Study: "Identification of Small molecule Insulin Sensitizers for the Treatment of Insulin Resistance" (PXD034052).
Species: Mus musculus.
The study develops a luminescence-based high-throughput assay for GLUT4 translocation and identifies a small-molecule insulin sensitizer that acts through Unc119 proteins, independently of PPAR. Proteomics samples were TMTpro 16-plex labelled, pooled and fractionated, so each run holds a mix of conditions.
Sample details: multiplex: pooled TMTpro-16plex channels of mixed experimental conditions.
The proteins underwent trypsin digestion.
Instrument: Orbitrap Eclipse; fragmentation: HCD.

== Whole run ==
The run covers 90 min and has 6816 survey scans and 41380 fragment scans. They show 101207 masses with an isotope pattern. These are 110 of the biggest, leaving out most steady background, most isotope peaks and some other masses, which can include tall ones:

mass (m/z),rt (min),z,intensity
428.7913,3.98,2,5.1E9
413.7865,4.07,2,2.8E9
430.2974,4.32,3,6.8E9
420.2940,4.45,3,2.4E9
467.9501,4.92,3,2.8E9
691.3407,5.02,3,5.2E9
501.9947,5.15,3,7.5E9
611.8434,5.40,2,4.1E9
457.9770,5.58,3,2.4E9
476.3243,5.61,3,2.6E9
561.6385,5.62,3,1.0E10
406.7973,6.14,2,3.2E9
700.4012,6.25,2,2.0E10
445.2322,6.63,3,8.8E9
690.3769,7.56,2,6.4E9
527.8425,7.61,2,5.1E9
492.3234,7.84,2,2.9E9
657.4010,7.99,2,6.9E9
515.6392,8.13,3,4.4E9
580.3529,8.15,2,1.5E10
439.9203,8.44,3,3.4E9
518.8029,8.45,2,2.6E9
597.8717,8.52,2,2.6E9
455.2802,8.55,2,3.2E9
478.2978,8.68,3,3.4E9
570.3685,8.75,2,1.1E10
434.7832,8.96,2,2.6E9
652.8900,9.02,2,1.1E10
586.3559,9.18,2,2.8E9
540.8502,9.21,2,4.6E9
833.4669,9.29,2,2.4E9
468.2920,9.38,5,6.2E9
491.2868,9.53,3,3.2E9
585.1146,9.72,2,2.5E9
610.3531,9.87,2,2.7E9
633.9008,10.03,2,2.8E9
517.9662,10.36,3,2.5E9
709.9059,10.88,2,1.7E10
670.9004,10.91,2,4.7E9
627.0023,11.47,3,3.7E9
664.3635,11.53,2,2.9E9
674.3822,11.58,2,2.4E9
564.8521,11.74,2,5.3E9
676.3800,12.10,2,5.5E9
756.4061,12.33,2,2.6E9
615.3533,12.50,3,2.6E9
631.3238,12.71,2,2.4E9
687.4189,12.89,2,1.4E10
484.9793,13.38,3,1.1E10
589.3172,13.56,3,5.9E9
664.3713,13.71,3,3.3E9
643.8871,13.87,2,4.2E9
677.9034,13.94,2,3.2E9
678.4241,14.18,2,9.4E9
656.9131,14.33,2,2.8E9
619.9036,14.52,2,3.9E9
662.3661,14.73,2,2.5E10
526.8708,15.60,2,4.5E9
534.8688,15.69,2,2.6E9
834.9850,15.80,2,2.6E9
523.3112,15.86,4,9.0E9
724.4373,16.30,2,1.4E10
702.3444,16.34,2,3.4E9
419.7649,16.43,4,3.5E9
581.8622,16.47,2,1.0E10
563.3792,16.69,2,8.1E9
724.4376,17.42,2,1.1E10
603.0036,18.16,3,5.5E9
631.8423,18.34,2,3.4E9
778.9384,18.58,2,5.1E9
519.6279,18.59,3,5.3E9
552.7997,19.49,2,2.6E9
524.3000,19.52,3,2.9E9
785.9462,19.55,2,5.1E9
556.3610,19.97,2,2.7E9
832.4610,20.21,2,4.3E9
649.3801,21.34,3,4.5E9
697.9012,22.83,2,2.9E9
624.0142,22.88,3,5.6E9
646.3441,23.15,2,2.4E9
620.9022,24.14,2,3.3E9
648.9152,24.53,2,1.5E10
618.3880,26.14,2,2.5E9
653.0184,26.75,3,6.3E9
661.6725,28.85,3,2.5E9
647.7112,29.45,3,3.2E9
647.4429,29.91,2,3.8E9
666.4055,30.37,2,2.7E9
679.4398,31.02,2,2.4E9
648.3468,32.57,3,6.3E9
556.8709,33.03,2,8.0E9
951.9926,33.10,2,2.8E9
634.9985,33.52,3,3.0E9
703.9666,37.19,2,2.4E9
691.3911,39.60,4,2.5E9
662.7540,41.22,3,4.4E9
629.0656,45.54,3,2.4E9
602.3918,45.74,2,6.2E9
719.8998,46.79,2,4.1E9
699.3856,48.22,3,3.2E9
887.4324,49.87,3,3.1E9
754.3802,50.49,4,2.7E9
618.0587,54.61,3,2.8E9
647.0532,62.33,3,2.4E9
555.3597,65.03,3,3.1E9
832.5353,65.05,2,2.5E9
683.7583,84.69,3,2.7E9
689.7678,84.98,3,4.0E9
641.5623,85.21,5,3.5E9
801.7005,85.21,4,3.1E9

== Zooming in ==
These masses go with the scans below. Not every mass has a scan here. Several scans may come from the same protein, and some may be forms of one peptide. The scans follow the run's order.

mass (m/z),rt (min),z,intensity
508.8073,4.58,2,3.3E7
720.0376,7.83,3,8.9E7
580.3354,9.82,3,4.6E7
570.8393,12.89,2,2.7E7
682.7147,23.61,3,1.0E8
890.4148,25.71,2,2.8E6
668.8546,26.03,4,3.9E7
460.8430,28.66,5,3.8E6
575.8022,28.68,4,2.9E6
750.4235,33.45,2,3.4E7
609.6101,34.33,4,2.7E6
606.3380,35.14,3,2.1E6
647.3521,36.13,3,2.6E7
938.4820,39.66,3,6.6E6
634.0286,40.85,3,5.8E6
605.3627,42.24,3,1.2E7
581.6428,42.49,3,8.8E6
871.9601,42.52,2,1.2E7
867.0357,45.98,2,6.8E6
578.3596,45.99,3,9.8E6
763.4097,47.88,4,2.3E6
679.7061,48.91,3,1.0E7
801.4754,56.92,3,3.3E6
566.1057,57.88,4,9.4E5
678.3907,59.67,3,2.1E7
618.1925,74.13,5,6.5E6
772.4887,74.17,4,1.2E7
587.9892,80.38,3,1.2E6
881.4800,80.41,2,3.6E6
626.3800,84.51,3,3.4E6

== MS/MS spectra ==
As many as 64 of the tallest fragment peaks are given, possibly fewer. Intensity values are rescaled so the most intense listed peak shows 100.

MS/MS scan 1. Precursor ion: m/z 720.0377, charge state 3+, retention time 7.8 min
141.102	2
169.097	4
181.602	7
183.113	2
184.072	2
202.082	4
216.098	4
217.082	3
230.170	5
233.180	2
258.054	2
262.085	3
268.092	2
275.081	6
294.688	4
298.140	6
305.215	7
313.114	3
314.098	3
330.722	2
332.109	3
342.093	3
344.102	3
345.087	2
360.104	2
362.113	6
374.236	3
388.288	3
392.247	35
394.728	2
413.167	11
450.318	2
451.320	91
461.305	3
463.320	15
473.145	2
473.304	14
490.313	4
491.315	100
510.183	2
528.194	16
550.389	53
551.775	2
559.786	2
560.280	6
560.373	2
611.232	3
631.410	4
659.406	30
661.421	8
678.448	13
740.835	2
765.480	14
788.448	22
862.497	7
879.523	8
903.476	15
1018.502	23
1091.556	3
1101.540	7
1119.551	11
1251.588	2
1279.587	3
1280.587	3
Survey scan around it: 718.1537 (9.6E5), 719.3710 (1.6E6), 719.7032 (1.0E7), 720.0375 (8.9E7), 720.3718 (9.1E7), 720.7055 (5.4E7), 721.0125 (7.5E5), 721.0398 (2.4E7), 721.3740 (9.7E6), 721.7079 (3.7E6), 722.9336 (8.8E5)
Identified fragments: 451.320 (y1); 550.389 (y2); 678.448 (y3); 765.480 (y4); 879.523 (y5); 392.247 (b1); 491.315 (b2); 659.406 (b4); 788.448 (b5); 903.476 (b6); 1018.502 (b7); 1119.551 (b8); 1279.587 (b9); 661.421 (y3-NH3); 374.236 (y4-H2O(2+)); 862.497 (y5-NH3); 473.304 (b2-H2O); 1101.540 (b8-H2O); 463.320 (a2); 560.373 (a3); 631.410 (a4); 1091.556 (a8); 1251.588 (a9); 141.102 (internal PA-CO); 169.097 (internal PA); 184.072 (internal NS-H2O); 202.082 (internal NS); 216.098 (internal SQ); 217.082 (internal DT); 262.085 (internal TC(+57.02)); 275.081 (internal C(+57.02)N); 298.140 (internal PAE); 314.098 (internal DDT-H2O); 332.109 (internal DDT); 342.093 (internal EDD-H2O); 344.102 (internal C(+57.02)NS-H2O); 360.104 (internal EDD); 362.113 (internal C(+57.02)NS); 413.167 (internal PAED); 528.194 (internal PAEDD); 305.215 (cleaved tag); 1280.587 (b9 M+1)
What it could be:
* (+304.21)-SVPAEDDTC(+57.02)NSQVK(+304.21) (prob. 99%)

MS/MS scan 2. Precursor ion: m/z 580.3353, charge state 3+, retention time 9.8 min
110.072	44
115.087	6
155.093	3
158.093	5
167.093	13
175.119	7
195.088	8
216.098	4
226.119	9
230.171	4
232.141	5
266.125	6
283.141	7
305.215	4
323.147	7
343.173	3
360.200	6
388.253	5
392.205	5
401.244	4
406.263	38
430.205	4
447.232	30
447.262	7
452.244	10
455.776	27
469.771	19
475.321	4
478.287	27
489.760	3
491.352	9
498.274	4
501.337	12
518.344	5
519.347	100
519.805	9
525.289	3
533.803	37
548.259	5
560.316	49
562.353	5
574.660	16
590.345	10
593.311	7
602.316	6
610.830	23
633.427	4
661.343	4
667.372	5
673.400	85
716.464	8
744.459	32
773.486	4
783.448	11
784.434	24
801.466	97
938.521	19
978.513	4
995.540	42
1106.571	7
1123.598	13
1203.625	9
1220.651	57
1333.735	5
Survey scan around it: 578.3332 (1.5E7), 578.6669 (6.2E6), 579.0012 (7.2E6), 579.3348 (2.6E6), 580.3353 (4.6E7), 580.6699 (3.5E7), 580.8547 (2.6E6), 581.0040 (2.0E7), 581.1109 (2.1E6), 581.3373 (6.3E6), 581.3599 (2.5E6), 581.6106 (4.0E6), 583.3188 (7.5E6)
Identified fragments: 175.119 (y1); 232.141 (y2); 360.200 (y3); 447.232 (y4); 560.316 (y5); 673.400 (y6); 995.540 (y9); 498.274 (y9(2+)); 1123.598 (y10); 1220.651 (y11); 610.830 (y11(2+)); 1333.735 (y12); 667.372 (y12(2+)); 406.263 (b1); 519.347 (b2); 744.459 (b4); 469.771 (b6(2+)); 533.803 (b7(2+)); 590.345 (b8(2+)); 158.093 (y1-NH3); 343.173 (y3-NH3); 430.205 (y4-NH3); 783.448 (y7-H2O); 784.434 (y7-NH3); 978.513 (y9-NH3); 489.760 (y9-NH3(2+)); 1106.571 (y10-NH3); 1203.625 (y11-NH3); 602.316 (y11-NH3(2+)); 501.337 (b2-H2O); 525.289 (b7-NH3(2+)); 491.352 (a2); 716.464 (a4); 574.660 (parent-NH3(3+)); 167.093 (internal GH-CO); 195.088 (internal GH); 216.098 (internal SQ); 226.119 (internal PQ); 266.125 (internal HQ); 283.141 (internal PQG); 323.147 (internal QGH); 548.259 (internal PQGHQ); 661.343 (internal PQGHQL); 110.072 (immonium H); 305.215 (cleaved tag)
What it could be:
* (+304.21)-TLPQGHQLLSQGR (prob. 99%)

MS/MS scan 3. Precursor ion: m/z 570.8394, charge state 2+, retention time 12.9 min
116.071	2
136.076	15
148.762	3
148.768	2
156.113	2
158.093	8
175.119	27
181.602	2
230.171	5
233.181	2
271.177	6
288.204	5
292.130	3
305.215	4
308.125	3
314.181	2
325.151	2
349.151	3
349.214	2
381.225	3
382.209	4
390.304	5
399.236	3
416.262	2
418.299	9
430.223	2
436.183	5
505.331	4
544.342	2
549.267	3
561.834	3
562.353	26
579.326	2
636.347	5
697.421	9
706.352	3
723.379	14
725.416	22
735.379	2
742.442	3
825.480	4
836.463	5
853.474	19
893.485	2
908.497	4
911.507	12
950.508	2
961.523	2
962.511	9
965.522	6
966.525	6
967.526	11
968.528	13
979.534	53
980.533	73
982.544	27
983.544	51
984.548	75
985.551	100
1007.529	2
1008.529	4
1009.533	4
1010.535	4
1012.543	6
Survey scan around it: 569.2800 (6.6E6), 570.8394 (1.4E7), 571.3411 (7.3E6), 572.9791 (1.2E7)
Identified fragments: 175.119 (y1); 288.204 (y2); 416.262 (y3); 579.326 (y4); 636.347 (y5); 723.379 (y6); 418.299 (b1); 505.331 (b2); 562.353 (b3); 725.416 (b4); 853.474 (b5); 158.093 (y1-NH3); 271.177 (y2-NH3); 399.236 (y3-NH3); 706.352 (y6-NH3); 544.342 (b3-H2O); 390.304 (a1); 697.421 (a4); 825.480 (a5); 561.834 (parent-H2O(2+)); 308.125 (internal SGY); 349.151 (internal GYQ); 436.183 (internal SGYQ); 136.076 (immonium Y); 305.215 (cleaved tag)
What it could be:
* (+304.21)-LSGYQLR (prob. 98%)

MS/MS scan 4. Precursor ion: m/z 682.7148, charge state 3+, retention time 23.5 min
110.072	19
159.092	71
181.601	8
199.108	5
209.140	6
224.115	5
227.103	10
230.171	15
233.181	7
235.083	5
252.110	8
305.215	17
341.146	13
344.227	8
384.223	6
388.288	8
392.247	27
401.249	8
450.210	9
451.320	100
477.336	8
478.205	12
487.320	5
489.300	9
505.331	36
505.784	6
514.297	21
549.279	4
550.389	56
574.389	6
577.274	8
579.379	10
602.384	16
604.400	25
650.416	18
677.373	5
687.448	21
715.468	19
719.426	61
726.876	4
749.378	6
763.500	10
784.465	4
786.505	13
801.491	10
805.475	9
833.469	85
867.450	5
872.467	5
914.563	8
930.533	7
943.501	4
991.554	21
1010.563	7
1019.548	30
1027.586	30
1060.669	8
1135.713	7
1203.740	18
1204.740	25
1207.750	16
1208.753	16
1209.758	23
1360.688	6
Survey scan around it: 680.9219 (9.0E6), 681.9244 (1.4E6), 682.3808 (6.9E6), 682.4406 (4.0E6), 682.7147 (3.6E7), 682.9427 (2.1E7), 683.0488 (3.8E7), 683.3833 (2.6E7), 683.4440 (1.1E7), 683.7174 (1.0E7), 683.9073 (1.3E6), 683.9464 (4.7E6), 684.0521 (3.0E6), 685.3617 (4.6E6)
Identified fragments: 451.320 (y1); 550.389 (y2); 687.448 (y3); 344.227 (y3(2+)); 801.491 (y4); 401.249 (y4(2+)); 930.533 (y5); 1027.586 (y6); 514.297 (y6(2+)); 392.247 (b1); 505.331 (b2); 604.400 (b3); 719.426 (b4); 833.469 (b5); 1019.548 (b6); 784.465 (y4-NH3); 1010.563 (y6-NH3); 505.784 (y6-NH3(2+)); 487.320 (b2-H2O); 477.336 (a2); 805.475 (a5); 991.554 (a6); 199.108 (internal PE-CO); 224.115 (internal NH-CO); 227.103 (internal PE); 252.110 (internal NH); 341.146 (internal PEN); 478.205 (internal PENH); 577.274 (internal PENHV); 110.072 (immonium H); 159.092 (immonium W); 305.215 (cleaved tag)
What it could be:
* (+304.21)-SIVDNWPENHVK(+304.21) (prob. 99%)

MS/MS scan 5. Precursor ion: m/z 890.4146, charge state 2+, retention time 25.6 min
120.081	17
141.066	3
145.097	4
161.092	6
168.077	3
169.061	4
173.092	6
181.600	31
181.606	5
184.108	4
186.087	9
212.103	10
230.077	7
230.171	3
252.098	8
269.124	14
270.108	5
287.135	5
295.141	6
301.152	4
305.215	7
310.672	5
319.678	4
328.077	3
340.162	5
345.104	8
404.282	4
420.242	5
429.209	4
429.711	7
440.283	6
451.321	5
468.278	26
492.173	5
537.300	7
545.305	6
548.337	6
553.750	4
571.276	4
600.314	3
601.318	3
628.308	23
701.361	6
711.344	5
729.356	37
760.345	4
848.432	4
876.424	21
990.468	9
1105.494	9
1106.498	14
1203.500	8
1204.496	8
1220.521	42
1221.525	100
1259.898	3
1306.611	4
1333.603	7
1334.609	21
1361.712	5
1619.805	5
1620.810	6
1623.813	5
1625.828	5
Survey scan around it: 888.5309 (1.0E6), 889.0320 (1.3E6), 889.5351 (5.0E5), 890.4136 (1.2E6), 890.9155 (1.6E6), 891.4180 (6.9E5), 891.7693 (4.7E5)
Identified fragments: 161.092 (y2); 468.278 (b1); 628.308 (b2); 729.356 (b3); 876.424 (b4); 990.468 (b5); 1105.494 (b6); 1220.521 (b7); 1333.603 (b8); 301.152 (y4-H2O); 429.209 (y5-H2O); 711.344 (b3-H2O); 1203.500 (b7-NH3); 440.283 (a1); 600.314 (a2); 701.361 (a3); 848.432 (a4); 269.124 (internal QGT-H2O); 287.135 (internal QGT); 345.104 (internal NDD); 492.173 (internal FNDD); 120.081 (immonium F); 305.215 (cleaved tag); 1204.496 (b7-NH3 M+1)
What it could be:
* (+304.21)-YC(+57.02)TFNDDIQGTAA (prob. 99%)

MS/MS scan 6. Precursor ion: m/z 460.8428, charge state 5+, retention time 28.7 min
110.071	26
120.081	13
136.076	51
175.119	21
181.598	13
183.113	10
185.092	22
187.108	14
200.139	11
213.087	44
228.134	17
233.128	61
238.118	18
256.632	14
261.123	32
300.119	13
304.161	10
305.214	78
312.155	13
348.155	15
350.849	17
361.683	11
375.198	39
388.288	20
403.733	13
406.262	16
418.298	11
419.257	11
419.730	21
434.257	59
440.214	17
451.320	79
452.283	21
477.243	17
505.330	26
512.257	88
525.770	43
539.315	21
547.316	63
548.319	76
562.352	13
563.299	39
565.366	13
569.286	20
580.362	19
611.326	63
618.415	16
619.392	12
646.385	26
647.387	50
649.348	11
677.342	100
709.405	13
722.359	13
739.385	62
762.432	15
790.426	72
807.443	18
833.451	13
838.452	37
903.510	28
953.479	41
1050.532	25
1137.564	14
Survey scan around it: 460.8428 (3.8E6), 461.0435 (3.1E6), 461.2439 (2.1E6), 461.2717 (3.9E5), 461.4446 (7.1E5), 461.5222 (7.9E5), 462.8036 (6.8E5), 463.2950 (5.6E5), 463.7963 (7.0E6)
Identified fragments: 175.119 (y1); 304.161 (y2); 375.198 (y3); 512.257 (y4); 256.632 (y4(2+)); 611.326 (y5); 739.385 (y6); 838.452 (y7); 419.730 (y7(2+)); 953.479 (y8); 477.243 (y8(2+)); 1050.532 (y9); 525.770 (y9(2+)); 350.849 (y9(3+)); 1137.564 (y10); 569.286 (y10(2+)); 434.257 (b1); 563.299 (b2); 677.342 (b3); 790.426 (b4); 903.510 (b5); 722.359 (y6-NH3); 361.683 (y6-NH3(2+)); 406.262 (a1); 649.348 (a3); 762.432 (a4); 185.092 (internal SP); 200.139 (internal NL-CO); 213.087 (internal PD); 228.134 (internal NL); 233.128 (internal PY-CO); 261.123 (internal PY); 300.119 (internal SPD); 312.155 (internal PDV); 348.155 (internal PYS); 440.214 (internal PDVQ); 110.071 (immonium H); 136.076 (immonium Y); 305.214 (cleaved tag)
What it could be:
* (+304.21)-EENLIPYSPDVQVHAER (prob. 99%)

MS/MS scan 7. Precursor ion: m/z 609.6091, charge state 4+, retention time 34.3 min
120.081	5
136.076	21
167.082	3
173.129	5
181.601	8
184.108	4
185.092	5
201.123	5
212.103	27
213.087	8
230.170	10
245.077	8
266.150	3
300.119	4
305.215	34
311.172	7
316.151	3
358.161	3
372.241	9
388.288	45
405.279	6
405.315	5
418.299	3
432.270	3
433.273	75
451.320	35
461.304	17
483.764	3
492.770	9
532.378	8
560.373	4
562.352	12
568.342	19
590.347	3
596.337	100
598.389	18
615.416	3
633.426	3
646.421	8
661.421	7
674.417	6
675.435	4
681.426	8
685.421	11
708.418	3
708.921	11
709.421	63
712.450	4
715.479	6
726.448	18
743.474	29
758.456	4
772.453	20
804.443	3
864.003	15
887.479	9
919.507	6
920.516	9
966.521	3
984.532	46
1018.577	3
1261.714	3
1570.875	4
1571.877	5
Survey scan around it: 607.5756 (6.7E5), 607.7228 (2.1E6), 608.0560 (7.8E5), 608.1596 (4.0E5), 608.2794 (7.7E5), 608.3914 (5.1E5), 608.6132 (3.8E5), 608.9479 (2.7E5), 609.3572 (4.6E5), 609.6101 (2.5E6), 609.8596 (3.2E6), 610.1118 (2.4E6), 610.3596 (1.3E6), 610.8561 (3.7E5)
Identified fragments: 451.320 (y1); 598.389 (y2); 685.421 (y3); 772.453 (y4); 887.479 (y5); 984.532 (y6); 492.770 (y6(2+)); 708.921 (y7(2+)); 758.456 (y8(2+)); 864.003 (y10(2+)); 433.273 (b1); 596.337 (b2); 709.421 (b3); 920.516 (b5); 726.448 (b7(2+)); 966.521 (y6-H2O); 483.764 (y6-H2O(2+)); 405.279 (a1); 568.342 (a2); 681.426 (a3); 184.108 (internal PN-CO); 185.092 (internal PD-CO); 212.103 (internal PN); 213.087 (internal PD); 300.119 (internal PDS); 311.172 (internal PNV); 532.378 (internal VK(+304.21)); 646.421 (internal NVK(+304.21)); 743.474 (internal PNVK(+304.21)); 120.081 (immonium F); 136.076 (immonium Y); 305.215 (cleaved tag)
What it could be:
* (+304.21)-QYLPNVK(+304.21)PDSSFK(+304.21) (prob. 99%)

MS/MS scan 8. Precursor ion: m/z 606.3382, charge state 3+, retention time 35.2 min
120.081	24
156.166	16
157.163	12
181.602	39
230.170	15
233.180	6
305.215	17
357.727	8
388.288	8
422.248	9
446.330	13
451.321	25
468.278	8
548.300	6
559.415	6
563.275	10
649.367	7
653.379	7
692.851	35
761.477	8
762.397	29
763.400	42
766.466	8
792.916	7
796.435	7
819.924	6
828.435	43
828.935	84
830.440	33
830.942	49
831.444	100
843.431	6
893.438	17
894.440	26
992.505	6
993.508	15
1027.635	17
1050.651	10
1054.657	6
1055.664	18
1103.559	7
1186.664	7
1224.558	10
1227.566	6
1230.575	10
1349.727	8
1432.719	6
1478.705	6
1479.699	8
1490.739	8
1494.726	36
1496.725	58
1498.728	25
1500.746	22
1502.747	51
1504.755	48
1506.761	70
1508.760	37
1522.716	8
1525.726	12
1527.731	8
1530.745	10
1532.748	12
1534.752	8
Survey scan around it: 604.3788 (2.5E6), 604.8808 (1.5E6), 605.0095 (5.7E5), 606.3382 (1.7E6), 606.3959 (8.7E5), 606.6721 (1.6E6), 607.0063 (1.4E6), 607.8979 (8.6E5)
Identified fragments: no ion series assigned
What it could be: unassigned

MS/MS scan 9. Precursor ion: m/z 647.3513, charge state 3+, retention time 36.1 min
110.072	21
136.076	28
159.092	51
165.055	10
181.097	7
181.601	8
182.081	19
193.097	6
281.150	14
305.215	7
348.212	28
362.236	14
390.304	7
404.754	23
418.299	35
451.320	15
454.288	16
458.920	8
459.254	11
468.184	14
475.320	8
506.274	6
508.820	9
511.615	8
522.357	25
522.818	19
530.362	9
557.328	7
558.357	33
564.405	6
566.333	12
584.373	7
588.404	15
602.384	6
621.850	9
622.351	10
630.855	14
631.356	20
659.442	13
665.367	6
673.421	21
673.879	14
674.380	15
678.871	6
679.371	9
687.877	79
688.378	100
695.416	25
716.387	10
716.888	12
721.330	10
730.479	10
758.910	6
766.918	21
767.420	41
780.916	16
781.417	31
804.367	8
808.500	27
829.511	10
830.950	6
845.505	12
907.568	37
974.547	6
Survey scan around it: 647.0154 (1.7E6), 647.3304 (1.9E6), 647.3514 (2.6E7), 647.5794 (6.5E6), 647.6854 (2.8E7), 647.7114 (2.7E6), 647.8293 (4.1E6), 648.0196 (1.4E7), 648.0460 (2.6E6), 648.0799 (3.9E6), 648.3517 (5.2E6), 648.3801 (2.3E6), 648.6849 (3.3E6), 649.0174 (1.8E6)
Identified fragments: 182.081 (y1); 281.150 (y2); 362.236 (b1); 558.357 (b3); 695.416 (b4); 348.212 (b4(2+)); 808.500 (b5); 404.754 (b5(2+)); 907.568 (b6); 454.288 (b6(2+)); 522.818 (b7(2+)); 566.333 (b8(2+)); 630.855 (b9(2+)); 687.877 (b10(2+)); 780.916 (b11(2+)); 557.328 (b8-H2O(2+)); 621.850 (b9-H2O(2+)); 678.871 (b10-H2O(2+)); 530.362 (a3); 468.184 (internal HSEN); 110.072 (immonium H); 136.076 (immonium Y); 159.092 (immonium W); 305.215 (cleaved tag); 622.351 (b9-H2O(2+) M+1); 631.356 (b9(2+) M+1); 679.371 (b10-H2O(2+) M+1); 688.378 (b10(2+) M+1)
What it could be:
* (+304.21)-GPVHLVHSENWVVY (prob. 99%)

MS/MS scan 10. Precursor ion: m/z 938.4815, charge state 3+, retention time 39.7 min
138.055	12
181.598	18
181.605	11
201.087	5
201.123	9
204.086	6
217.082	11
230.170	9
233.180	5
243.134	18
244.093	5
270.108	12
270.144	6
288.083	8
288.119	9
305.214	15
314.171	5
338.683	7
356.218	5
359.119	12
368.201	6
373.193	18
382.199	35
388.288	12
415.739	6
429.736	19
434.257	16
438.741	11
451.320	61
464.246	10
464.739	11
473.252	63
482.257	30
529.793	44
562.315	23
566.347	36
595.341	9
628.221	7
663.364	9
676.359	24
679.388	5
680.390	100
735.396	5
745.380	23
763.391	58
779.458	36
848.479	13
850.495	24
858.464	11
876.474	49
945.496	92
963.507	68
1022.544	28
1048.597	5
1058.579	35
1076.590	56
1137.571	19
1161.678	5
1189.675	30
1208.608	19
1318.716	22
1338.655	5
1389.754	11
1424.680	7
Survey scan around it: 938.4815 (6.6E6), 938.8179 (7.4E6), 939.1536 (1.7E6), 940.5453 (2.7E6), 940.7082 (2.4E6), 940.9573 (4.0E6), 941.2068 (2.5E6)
Identified fragments: 451.320 (y1); 566.347 (y2); 680.390 (y3); 779.458 (y4); 850.495 (y5); 1022.544 (y7); 1137.571 (y8); 1208.608 (y9); 1424.680 (y11); 434.257 (b1); 562.315 (b2); 676.359 (b3); 763.391 (b4); 876.474 (b5); 963.507 (b6); 1076.590 (b7); 1189.675 (b8); 1318.716 (b9); 1389.754 (b10); 663.364 (y3-NH3); 745.380 (b4-H2O); 858.464 (b5-H2O); 945.496 (b6-H2O); 1058.579 (b7-H2O); 735.396 (a4); 848.479 (a5); 1048.597 (a7); 1161.678 (a8); 201.087 (internal EA); 201.123 (internal SL); 217.082 (internal SE); 243.134 (internal LE); 244.093 (internal ADG); 270.108 (internal EAS-H2O); 288.083 (internal DGD); 288.119 (internal EAS); 314.171 (internal LEA); 356.218 (internal LLE); 359.119 (internal ADGD); 305.214 (cleaved tag)
What it could be:
* (+304.21)-EQNSLSLLEASEADGDAVNDK(+304.21) (prob. 99%)

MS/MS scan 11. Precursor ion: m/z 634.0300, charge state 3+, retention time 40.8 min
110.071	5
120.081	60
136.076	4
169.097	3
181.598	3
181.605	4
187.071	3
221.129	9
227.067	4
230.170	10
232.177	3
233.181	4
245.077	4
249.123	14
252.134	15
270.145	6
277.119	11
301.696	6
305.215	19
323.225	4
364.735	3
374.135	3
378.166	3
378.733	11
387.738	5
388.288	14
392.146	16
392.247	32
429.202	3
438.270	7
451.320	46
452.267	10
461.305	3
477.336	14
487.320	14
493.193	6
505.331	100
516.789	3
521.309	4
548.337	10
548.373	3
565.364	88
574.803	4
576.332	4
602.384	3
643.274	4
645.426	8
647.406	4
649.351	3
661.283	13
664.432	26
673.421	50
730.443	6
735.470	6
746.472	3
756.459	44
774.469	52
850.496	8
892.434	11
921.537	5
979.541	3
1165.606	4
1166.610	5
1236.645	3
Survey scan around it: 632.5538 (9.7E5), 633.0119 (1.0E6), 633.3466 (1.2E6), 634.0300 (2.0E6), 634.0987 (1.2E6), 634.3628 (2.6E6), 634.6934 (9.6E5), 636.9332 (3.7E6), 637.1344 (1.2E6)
Identified fragments: 451.320 (y1); 565.364 (y2); 664.432 (y3); 735.470 (y4); 850.496 (y5); 979.541 (y6); 392.247 (b1); 505.331 (b2); 602.384 (b3); 673.421 (b4); 774.469 (b5); 921.537 (b6); 1165.606 (b8); 1236.645 (b9); 548.337 (y2-NH3); 647.406 (y3-NH3); 487.320 (b2-H2O); 756.459 (b5-H2O); 477.336 (a2); 645.426 (a4); 746.472 (a5); 169.097 (internal PA); 187.071 (internal DA); 221.129 (internal TF-CO); 227.067 (internal ED-H2O); 245.077 (internal ED); 249.123 (internal TF); 252.134 (internal PAT-H2O); 270.145 (internal PAT); 277.119 (internal FE); 374.135 (internal FED-H2O); 378.166 (internal TFE); 392.146 (internal FED); 493.193 (internal TFED); 661.283 (internal PATFED); 120.081 (immonium F); 305.215 (cleaved tag); 1166.610 (b8 M+1)
What it could be:
* (+304.21)-SIPATFEDAVNK(+304.21) (prob. 99%)

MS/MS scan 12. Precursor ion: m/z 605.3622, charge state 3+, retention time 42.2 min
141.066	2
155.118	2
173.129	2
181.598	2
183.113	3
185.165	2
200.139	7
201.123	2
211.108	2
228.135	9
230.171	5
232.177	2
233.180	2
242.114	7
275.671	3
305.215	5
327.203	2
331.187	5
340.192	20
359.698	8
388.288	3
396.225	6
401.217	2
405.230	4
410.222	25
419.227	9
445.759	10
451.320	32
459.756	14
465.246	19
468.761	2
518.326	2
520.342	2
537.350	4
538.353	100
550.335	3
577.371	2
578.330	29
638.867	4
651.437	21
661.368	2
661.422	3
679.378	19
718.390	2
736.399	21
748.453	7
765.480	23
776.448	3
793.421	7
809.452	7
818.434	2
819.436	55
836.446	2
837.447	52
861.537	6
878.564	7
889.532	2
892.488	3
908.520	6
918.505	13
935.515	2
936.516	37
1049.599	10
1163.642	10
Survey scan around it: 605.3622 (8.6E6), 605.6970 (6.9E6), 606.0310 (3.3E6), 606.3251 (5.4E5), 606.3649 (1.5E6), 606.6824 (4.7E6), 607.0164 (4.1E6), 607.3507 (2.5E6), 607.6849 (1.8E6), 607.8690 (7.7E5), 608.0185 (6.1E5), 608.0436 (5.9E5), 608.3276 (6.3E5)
Identified fragments: 451.320 (y1); 538.353 (y2); 651.437 (y3); 765.480 (y4); 878.564 (y5); 465.246 (b1); 578.330 (b2); 679.378 (b3); 736.399 (b4); 837.447 (b5); 936.516 (b6); 1049.599 (b7); 1163.642 (b8); 520.342 (y2-H2O); 748.453 (y4-NH3); 861.537 (y5-NH3); 661.368 (b3-H2O); 718.390 (b4-H2O); 819.436 (b5-H2O); 918.505 (b6-H2O); 550.335 (a2); 809.452 (a5); 908.520 (a6); 173.129 (internal TV-CO); 183.113 (internal TV-H2O); 200.139 (internal LN-CO); 201.123 (internal TV); 228.135 (internal LN); 327.203 (internal VLN); 305.215 (cleaved tag)
What it could be:
* (+304.21)-C(+57.02)ITGTVLNISK(+304.21) (prob. 99%)

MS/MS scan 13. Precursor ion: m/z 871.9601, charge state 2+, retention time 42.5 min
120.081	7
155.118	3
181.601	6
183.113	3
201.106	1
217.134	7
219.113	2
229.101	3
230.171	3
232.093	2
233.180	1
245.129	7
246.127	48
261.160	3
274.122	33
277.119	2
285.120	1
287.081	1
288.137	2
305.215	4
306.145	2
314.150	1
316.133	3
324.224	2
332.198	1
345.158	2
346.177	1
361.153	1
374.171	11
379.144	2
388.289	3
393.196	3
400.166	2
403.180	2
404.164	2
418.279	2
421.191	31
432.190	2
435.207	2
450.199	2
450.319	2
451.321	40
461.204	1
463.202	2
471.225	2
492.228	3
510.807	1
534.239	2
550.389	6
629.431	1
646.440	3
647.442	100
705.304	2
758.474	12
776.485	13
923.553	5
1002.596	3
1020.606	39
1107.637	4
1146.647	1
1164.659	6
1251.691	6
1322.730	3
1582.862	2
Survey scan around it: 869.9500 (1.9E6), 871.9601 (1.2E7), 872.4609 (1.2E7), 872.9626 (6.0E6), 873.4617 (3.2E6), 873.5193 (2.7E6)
Identified fragments: 451.321 (y1); 550.389 (y2); 647.442 (y3); 776.485 (y4); 923.553 (y5); 1020.606 (y6); 510.807 (y6(2+)); 1107.637 (y7); 1164.659 (y8); 1251.691 (y9); 1322.730 (y10); 274.122 (b2); 421.191 (b3); 492.228 (b4); 629.431 (y3-H2O); 758.474 (y4-H2O); 1002.596 (y6-H2O); 1146.647 (y8-H2O); 403.180 (b3-H2O); 705.304 (b7-H2O); 246.127 (a2); 393.196 (a3); 217.134 (internal PF-CO); 219.113 (internal FA); 232.093 (internal SGS); 245.129 (internal PF); 261.160 (internal LF); 277.119 (internal FE); 288.137 (internal FAS-H2O); 306.145 (internal FAS); 332.198 (internal LFA); 374.171 (internal PFE); 461.204 (internal SPFE); 471.225 (internal PFEP); 120.081 (immonium F); 305.215 (cleaved tag)
What it could be:
* C(+57.02)LFASGSPFEPVK(+304.21) (prob. 99%)

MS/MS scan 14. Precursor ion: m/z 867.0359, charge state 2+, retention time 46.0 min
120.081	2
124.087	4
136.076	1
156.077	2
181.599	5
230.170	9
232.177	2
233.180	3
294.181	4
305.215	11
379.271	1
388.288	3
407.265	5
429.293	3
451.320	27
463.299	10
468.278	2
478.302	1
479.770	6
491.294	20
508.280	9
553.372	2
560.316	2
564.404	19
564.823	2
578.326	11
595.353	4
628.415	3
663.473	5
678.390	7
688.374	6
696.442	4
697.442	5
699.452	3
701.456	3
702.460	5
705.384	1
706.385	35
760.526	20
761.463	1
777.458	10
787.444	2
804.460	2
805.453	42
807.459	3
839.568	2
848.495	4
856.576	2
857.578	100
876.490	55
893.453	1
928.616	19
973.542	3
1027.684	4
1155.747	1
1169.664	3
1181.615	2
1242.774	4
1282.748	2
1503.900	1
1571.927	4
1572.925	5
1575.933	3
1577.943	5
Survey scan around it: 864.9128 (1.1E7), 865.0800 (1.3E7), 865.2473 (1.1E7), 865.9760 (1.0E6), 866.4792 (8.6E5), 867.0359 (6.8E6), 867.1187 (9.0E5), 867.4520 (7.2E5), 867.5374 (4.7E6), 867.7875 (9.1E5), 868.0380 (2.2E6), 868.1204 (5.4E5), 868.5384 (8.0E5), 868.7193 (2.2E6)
Identified fragments: 451.320 (y1); 564.404 (y2); 663.473 (y3); 760.526 (y4); 857.578 (y5); 429.293 (y5(2+)); 928.616 (y6); 1027.684 (y7); 1155.747 (y8); 1242.774 (y9); 491.294 (b1); 578.326 (b2); 706.385 (b3); 805.453 (b4); 876.490 (b5); 973.542 (b6); 1169.664 (b8); 1282.748 (b9); 560.316 (b2-H2O); 688.374 (b3-H2O); 787.444 (b4-H2O); 463.299 (a1); 678.390 (a3); 777.458 (a4); 848.495 (a5); 294.181 (internal PPV); 407.265 (internal PPVL); 305.215 (cleaved tag)
What it could be:
* (+304.21)-WSQVAPPVLK(+304.21) (prob. 99%)

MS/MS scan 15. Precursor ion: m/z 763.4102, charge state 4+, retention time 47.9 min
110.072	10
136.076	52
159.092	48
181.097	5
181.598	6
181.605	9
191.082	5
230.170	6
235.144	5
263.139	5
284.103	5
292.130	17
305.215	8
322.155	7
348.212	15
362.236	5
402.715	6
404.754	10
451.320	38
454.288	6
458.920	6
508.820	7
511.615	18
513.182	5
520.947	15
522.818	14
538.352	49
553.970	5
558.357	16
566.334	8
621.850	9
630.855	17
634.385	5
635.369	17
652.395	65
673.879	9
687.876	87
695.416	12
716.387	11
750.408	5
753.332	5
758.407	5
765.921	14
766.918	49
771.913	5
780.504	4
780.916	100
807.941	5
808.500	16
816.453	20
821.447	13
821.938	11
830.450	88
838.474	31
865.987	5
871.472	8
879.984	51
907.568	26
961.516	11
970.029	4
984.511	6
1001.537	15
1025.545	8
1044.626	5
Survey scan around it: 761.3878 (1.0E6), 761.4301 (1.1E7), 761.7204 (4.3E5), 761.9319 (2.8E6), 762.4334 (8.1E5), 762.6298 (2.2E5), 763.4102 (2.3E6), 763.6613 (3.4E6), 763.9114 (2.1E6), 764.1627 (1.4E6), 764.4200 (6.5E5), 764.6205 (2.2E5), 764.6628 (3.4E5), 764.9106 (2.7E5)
Against scan 9, this peptide measures about 1110.58 Da heavier. Shared peaks include that scan's b5(2+), b6, b6(2+), b7(2+), b8(2+), b9(2+), b10(2+) and b11(2+).
Identified fragments: 451.320 (y1); 538.352 (y2); 652.395 (y3); 838.474 (y4); 1001.537 (y5); 362.236 (b1); 558.357 (b3); 695.416 (b4); 348.212 (b4(2+)); 808.500 (b5); 404.754 (b5(2+)); 907.568 (b6); 454.288 (b6(2+)); 1044.626 (b7); 522.818 (b7(2+)); 566.334 (b8(2+)); 630.855 (b9(2+)); 687.876 (b10(2+)); 458.920 (b10(3+)); 780.916 (b11(2+)); 520.947 (b11(3+)); 830.450 (b12(2+)); 553.970 (b12(3+)); 879.984 (b13(2+)); 961.516 (b14(2+)); 1025.545 (b15(2+)); 634.385 (y3-H2O); 635.369 (y3-NH3); 821.447 (y4-NH3); 984.511 (y5-NH3); 621.850 (b9-H2O(2+)); 771.913 (b11-H2O(2+)); 821.938 (b12-NH3(2+)); 871.472 (b13-NH3(2+)); 780.504 (a5); 235.144 (internal VY-CO); 263.139 (internal VY); 292.130 (internal YQ); 110.072 (immonium H); 136.076 (immonium Y); 159.092 (immonium W); 305.215 (cleaved tag)
What it could be:
* (+304.21)-GPVHLVHSENWVVYQYWNSK(+304.21) (prob. 99%)

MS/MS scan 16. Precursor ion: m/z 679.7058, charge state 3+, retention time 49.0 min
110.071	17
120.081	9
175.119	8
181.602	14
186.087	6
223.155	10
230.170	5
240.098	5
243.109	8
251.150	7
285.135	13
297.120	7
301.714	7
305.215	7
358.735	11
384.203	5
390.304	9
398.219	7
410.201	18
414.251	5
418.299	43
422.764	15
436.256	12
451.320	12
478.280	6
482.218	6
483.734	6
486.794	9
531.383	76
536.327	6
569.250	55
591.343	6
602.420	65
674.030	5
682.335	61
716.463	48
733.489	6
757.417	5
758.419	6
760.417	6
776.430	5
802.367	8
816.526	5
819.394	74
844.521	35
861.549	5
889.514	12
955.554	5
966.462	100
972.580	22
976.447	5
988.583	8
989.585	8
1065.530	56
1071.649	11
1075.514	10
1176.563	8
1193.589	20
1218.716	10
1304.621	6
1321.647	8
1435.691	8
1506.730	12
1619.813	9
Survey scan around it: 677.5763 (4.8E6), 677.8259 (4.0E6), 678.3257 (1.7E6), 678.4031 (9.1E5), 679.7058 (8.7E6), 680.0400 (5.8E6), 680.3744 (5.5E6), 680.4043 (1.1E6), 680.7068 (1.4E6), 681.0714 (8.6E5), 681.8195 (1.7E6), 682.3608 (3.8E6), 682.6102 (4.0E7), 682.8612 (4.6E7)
Identified fragments: 175.119 (y1); 482.218 (y3); 569.250 (y4); 682.335 (y5); 819.394 (y6); 410.201 (y6(2+)); 966.462 (y7); 483.734 (y7(2+)); 1065.530 (y8); 1193.589 (y9); 1321.647 (y10); 1435.691 (y11); 1506.730 (y12); 1619.813 (y13); 418.299 (b1); 531.383 (b2); 602.420 (b3); 716.463 (b4); 844.521 (b5); 972.580 (b6); 1071.649 (b7); 1218.716 (b8); 802.367 (y6-NH3); 1176.563 (y9-NH3); 1304.621 (y10-NH3); 955.554 (b6-NH3); 390.304 (a1); 816.526 (a5); 674.030 (parent-NH3(3+)); 186.087 (internal AN); 223.155 (internal HI-CO); 243.109 (internal NQ); 251.150 (internal HI); 285.135 (internal FH); 384.203 (internal VFH); 398.219 (internal FHI); 110.071 (immonium H); 120.081 (immonium F); 305.215 (cleaved tag)
What it could be:
* (+304.21)-LLANQQVFHISC(+57.02)FR (prob. 99%)

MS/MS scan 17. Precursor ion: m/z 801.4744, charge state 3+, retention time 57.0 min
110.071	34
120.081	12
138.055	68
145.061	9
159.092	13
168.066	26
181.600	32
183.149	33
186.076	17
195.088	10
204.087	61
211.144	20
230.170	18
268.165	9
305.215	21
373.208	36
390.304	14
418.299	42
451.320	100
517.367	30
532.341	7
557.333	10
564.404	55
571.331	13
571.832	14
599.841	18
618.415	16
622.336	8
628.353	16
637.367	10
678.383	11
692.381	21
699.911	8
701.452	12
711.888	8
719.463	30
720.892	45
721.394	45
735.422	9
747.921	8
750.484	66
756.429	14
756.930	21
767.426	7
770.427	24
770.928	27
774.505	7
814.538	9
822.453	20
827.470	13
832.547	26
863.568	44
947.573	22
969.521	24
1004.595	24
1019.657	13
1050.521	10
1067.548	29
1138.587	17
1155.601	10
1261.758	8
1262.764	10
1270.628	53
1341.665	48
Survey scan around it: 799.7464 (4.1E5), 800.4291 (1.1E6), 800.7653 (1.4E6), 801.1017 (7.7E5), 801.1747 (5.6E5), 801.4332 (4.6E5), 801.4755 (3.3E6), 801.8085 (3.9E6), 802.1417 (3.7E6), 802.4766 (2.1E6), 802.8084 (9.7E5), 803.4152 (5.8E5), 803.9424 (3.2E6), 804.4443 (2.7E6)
Identified fragments: 451.320 (y1); 564.404 (y2); 750.484 (y3); 863.568 (y4); 1019.657 (y6); 1261.758 (y9); 699.911 (y10(2+)); 418.299 (b1); 517.367 (b2); 618.415 (b3); 719.463 (b4); 832.547 (b5); 947.573 (b6); 1004.595 (b7); 571.331 (b8(2+)); 599.841 (b9(2+)); 628.353 (b10(2+)); 692.381 (b11(2+)); 720.892 (b12(2+)); 770.427 (b13(2+)); 701.452 (b4-H2O); 814.538 (b5-H2O); 711.888 (b12-H2O(2+)); 390.304 (a1); 195.088 (internal GH); 110.071 (immonium H); 159.092 (immonium W); 305.215 (cleaved tag); 571.832 (b8(2+) M+1); 721.394 (b12(2+) M+1); 770.928 (b13(2+) M+1); 1262.764 (y9 M+1)
What it could be:
* (+304.21)-IVTTLN(+0.98)GHGGQGVIWLK(+304.21) (prob. 99%)

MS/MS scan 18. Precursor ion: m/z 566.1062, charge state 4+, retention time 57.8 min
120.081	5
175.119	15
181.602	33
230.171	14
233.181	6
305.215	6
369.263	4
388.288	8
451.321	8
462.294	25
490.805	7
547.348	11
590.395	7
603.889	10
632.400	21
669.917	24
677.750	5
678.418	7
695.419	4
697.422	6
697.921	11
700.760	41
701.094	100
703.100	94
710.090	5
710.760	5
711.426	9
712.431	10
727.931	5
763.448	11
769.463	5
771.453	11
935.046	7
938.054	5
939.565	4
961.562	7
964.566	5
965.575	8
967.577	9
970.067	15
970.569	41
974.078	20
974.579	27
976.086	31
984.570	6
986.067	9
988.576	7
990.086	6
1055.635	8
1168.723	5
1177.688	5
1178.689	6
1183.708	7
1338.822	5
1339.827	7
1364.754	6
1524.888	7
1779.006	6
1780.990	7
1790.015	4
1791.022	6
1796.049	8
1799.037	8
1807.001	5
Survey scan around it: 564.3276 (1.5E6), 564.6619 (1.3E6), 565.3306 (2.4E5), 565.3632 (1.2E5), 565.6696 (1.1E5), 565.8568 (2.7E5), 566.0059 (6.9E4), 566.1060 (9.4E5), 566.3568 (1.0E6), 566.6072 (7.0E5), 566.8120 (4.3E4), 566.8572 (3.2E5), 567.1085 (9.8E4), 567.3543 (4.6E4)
Identified fragments: 175.119 (y1); 1055.635 (y6); 1168.723 (y7); 1338.822 (y9); 669.917 (y9(2+)); 1524.888 (y11); 369.263 (b1(2+)); 462.294 (b3(2+)); 490.805 (b4(2+)); 547.348 (b5(2+)); 603.889 (b6(2+)); 632.400 (b7(2+)); 697.921 (b8(2+)); 771.453 (b9(2+)); 590.395 (y2-NH3); 120.081 (immonium F); 305.215 (cleaved tag); 1339.827 (y9 M+1)
What it could be:
* (+304.21)-K(+304.21)ADGLLGMFLK(+304.21)R (prob. 99%)

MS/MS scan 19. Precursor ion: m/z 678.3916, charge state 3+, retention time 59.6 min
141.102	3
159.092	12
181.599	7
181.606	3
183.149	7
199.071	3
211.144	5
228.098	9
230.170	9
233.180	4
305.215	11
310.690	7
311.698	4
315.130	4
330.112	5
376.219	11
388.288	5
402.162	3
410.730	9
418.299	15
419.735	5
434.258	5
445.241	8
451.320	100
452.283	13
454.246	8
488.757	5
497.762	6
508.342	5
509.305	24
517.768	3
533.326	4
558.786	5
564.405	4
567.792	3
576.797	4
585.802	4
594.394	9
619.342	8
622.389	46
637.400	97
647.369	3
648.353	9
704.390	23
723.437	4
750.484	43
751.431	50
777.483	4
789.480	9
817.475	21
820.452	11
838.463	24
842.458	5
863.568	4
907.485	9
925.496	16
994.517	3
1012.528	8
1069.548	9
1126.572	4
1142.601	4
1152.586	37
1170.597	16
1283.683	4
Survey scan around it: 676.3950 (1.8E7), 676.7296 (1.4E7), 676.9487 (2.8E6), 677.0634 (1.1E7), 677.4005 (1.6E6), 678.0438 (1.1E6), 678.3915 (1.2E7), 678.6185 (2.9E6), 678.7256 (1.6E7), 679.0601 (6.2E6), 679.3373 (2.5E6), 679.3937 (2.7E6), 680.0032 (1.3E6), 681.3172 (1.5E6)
Identified fragments: 451.320 (y1); 637.400 (y2); 750.484 (y3); 863.568 (y4); 452.283 (b1); 509.305 (b2); 622.389 (b3); 751.431 (b4); 838.463 (b5); 925.496 (b6); 1012.528 (b7); 1069.548 (b8); 1170.597 (b9); 1283.683 (b10); 310.690 (y2-NH3(2+)); 820.452 (b5-H2O); 907.485 (b6-H2O); 994.517 (b7-H2O); 1152.586 (b9-H2O); 594.394 (a3); 723.437 (a4); 1142.601 (a9); 159.092 (immonium W); 305.215 (cleaved tag)
What it could be:
* (+304.21)-FGIESSSGTILWK(+304.21) (prob. 99%)

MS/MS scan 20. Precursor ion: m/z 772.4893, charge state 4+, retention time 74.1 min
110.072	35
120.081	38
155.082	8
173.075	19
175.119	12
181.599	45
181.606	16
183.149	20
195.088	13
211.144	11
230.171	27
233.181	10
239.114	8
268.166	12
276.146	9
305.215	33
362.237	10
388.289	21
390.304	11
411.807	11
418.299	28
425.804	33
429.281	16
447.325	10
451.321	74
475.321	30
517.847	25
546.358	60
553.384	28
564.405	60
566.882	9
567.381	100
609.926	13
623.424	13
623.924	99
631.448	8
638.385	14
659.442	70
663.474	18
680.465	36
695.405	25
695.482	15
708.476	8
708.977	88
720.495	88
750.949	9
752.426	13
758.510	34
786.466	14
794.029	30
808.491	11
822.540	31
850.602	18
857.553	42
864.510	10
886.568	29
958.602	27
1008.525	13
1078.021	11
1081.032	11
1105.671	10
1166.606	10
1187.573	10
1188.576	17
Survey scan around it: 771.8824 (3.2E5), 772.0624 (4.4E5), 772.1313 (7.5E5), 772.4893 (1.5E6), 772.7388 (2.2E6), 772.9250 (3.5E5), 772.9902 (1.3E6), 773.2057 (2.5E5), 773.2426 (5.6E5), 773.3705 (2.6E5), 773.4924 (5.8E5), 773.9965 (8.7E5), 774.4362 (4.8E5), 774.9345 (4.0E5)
Identified fragments: 451.321 (y1); 564.405 (y2); 663.474 (y3); 720.495 (y4); 857.553 (y5); 429.281 (y5(2+)); 958.602 (y6); 1105.671 (y7); 750.949 (y12(2+)); 786.466 (y13(2+)); 864.510 (y15(2+)); 418.299 (b1); 850.602 (b2); 425.804 (b2(2+)); 517.847 (b4(2+)); 567.381 (b5(2+)); 623.924 (b6(2+)); 680.465 (b7(2+)); 708.977 (b8(2+)); 758.510 (b9(2+)); 794.029 (b10(2+)); 822.540 (b11(2+)); 886.568 (b13(2+)); 390.304 (a1); 155.082 (internal GP); 183.149 (internal PL-CO); 195.088 (internal HG); 211.144 (internal PL); 239.114 (internal TH); 268.166 (internal GPL); 110.072 (immonium H); 120.081 (immonium F); 305.215 (cleaved tag)
What it could be:
* (+304.21)-LK(+304.21)PSVIIGVAGAGPLFTHGVIK(+304.21) (prob. 99%)

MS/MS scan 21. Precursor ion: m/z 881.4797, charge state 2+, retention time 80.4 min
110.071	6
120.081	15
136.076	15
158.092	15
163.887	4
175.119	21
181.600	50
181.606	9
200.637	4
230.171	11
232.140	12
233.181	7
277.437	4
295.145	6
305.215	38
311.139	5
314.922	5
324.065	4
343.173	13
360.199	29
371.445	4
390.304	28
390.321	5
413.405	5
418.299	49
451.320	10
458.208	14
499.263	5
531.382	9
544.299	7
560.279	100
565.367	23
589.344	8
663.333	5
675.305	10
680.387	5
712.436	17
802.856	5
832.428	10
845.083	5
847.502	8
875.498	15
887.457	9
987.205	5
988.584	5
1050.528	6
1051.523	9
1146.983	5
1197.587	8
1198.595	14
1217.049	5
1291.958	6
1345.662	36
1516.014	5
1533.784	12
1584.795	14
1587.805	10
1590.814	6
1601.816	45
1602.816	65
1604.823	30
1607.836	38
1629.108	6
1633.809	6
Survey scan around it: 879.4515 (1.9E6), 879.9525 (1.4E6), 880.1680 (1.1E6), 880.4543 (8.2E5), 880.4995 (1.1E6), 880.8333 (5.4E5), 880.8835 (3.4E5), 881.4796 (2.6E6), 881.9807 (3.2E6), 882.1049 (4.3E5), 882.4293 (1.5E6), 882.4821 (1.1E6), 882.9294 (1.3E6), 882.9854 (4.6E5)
Identified fragments: 175.119 (y1); 232.140 (y2); 360.199 (y3); 560.279 (y5); 675.305 (y6); 887.457 (y8); 1050.528 (y9); 1197.587 (y10); 418.299 (b1); 565.367 (b2); 712.436 (b3); 875.498 (b4); 988.584 (b5); 158.092 (y1-NH3); 343.173 (y3-NH3); 390.304 (a1); 847.502 (a4); 295.145 (internal FF); 311.139 (internal FY); 458.208 (internal FFY); 120.081 (immonium F); 136.076 (immonium Y); 305.215 (cleaved tag)
What it could be:
* (+304.21)-IFFYLVDAEQGR (prob. 99%)

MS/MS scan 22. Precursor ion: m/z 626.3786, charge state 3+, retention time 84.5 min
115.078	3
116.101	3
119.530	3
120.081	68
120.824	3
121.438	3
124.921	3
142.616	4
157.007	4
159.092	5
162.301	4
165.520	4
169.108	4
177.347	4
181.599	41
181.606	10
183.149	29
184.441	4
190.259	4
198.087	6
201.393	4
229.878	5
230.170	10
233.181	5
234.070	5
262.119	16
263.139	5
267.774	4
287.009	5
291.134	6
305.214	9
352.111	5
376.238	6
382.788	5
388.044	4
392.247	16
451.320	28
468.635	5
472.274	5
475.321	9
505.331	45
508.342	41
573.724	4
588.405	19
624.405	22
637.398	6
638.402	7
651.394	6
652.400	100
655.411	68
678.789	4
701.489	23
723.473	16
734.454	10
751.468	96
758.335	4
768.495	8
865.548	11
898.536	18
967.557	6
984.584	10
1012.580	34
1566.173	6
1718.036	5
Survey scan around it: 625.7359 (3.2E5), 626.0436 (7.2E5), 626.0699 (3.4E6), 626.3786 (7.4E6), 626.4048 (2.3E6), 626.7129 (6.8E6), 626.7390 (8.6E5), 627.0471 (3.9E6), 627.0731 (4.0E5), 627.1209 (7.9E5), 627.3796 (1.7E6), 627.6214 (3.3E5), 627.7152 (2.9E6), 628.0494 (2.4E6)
Identified fragments: 451.320 (y1); 508.342 (y2); 655.411 (y3); 768.495 (y4); 865.548 (y5); 392.247 (b1); 505.331 (b2); 652.400 (b3); 751.468 (b4); 898.536 (b5); 1012.580 (b6); 637.398 (y3-H2O); 376.238 (y4-NH3(2+)); 624.405 (a3); 723.473 (a4); 984.584 (a6); 262.119 (internal FN); 120.081 (immonium F); 305.214 (cleaved tag)
What it could be:
* (+304.21)-SLFVFNPIFGK(+304.21) (prob. 99%)

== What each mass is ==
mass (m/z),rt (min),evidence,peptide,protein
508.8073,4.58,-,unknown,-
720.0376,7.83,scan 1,(+304.21)-SVPAEDDTC(+57.02)NSQVK(+304.21),Lima1
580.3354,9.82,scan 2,(+304.21)-TLPQGHQLLSQGR,Gnb1l
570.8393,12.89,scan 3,(+304.21)-LSGYQLR,Emc1 (or a close relative)
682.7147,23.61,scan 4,(+304.21)-SIVDNWPENHVK(+304.21),Me2
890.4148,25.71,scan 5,(+304.21)-YC(+57.02)TFNDDIQGTAA,Me2
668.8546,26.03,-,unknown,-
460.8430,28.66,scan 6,(+304.21)-EENLIPYSPDVQVHAER,Emc1
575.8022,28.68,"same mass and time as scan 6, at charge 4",(+304.21)-EENLIPYSPDVQVHAER,Emc1
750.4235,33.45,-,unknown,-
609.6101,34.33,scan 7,(+304.21)-QYLPNVK(+304.21)PDSSFK(+304.21),Emc1
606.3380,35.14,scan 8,unknown,-
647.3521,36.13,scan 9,(+304.21)-GPVHLVHSENWVVY,Emc1
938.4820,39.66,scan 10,(+304.21)-EQNSLSLLEASEADGDAVNDK(+304.21),Pnisr
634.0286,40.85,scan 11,(+304.21)-SIPATFEDAVNK(+304.21),Me2
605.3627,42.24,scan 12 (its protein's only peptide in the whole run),(+304.21)-C(+57.02)ITGTVLNISK(+304.21),Rsl1d1 (rests on one peptide)
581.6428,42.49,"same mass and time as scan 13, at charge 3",C(+57.02)LFASGSPFEPVK(+304.21),Me2
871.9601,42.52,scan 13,C(+57.02)LFASGSPFEPVK(+304.21),Me2
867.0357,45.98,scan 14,(+304.21)-WSQVAPPVLK(+304.21),Emc1
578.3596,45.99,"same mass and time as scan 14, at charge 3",(+304.21)-WSQVAPPVLK(+304.21),Emc1
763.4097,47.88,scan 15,(+304.21)-GPVHLVHSENWVVYQYWNSK(+304.21),Emc1
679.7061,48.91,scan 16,(+304.21)-LLANQQVFHISC(+57.02)FR,Lima1
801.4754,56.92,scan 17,(+304.21)-IVTTLN(+0.98)GHGGQGVIWLK(+304.21),Gnb1l
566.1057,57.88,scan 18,(+304.21)-K(+304.21)ADGLLGMFLK(+304.21)R,a variant or close relative of Emc1
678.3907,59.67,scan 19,(+304.21)-FGIESSSGTILWK(+304.21),Emc1
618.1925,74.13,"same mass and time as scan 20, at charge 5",(+304.21)-LK(+304.21)PSVIIGVAGAGPLFTHGVIK(+304.21),Me2
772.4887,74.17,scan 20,(+304.21)-LK(+304.21)PSVIIGVAGAGPLFTHGVIK(+304.21),Me2
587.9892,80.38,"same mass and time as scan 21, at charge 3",(+304.21)-IFFYLVDAEQGR,Emc1
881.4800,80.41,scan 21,(+304.21)-IFFYLVDAEQGR,Emc1
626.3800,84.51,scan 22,(+304.21)-SLFVFNPIFGK(+304.21),Emc1

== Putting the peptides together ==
- Scans 1 and 16: 2 peptides of LIM domain and actin-binding protein 1 (Lima1, Q9ERG0). These scans cover residues 334-347 and 401-414 of its 753 residues.
- Scans 2 and 17: 2 peptides of Guanine nucleotide-binding protein subunit beta-like protein 1 (Gnb1l, Q9EQ15). These scans cover residues 58-87 of its 326 residues.
- Scans 3, 6, 7, 9, 14, 15, 18, 19, 21 and 22: 10 peptides of ER membrane protein complex subunit 1 (Emc1, Q8C7X2) or of its close relatives.
- Scans 4, 5, 11, 13 and 20: 5 peptides of NAD-dependent malic enzyme, mitochondrial (Me2, Q99KE1). These scans cover residues 145-156, 273-285, 372-405 and 441-453 of its 589 residues.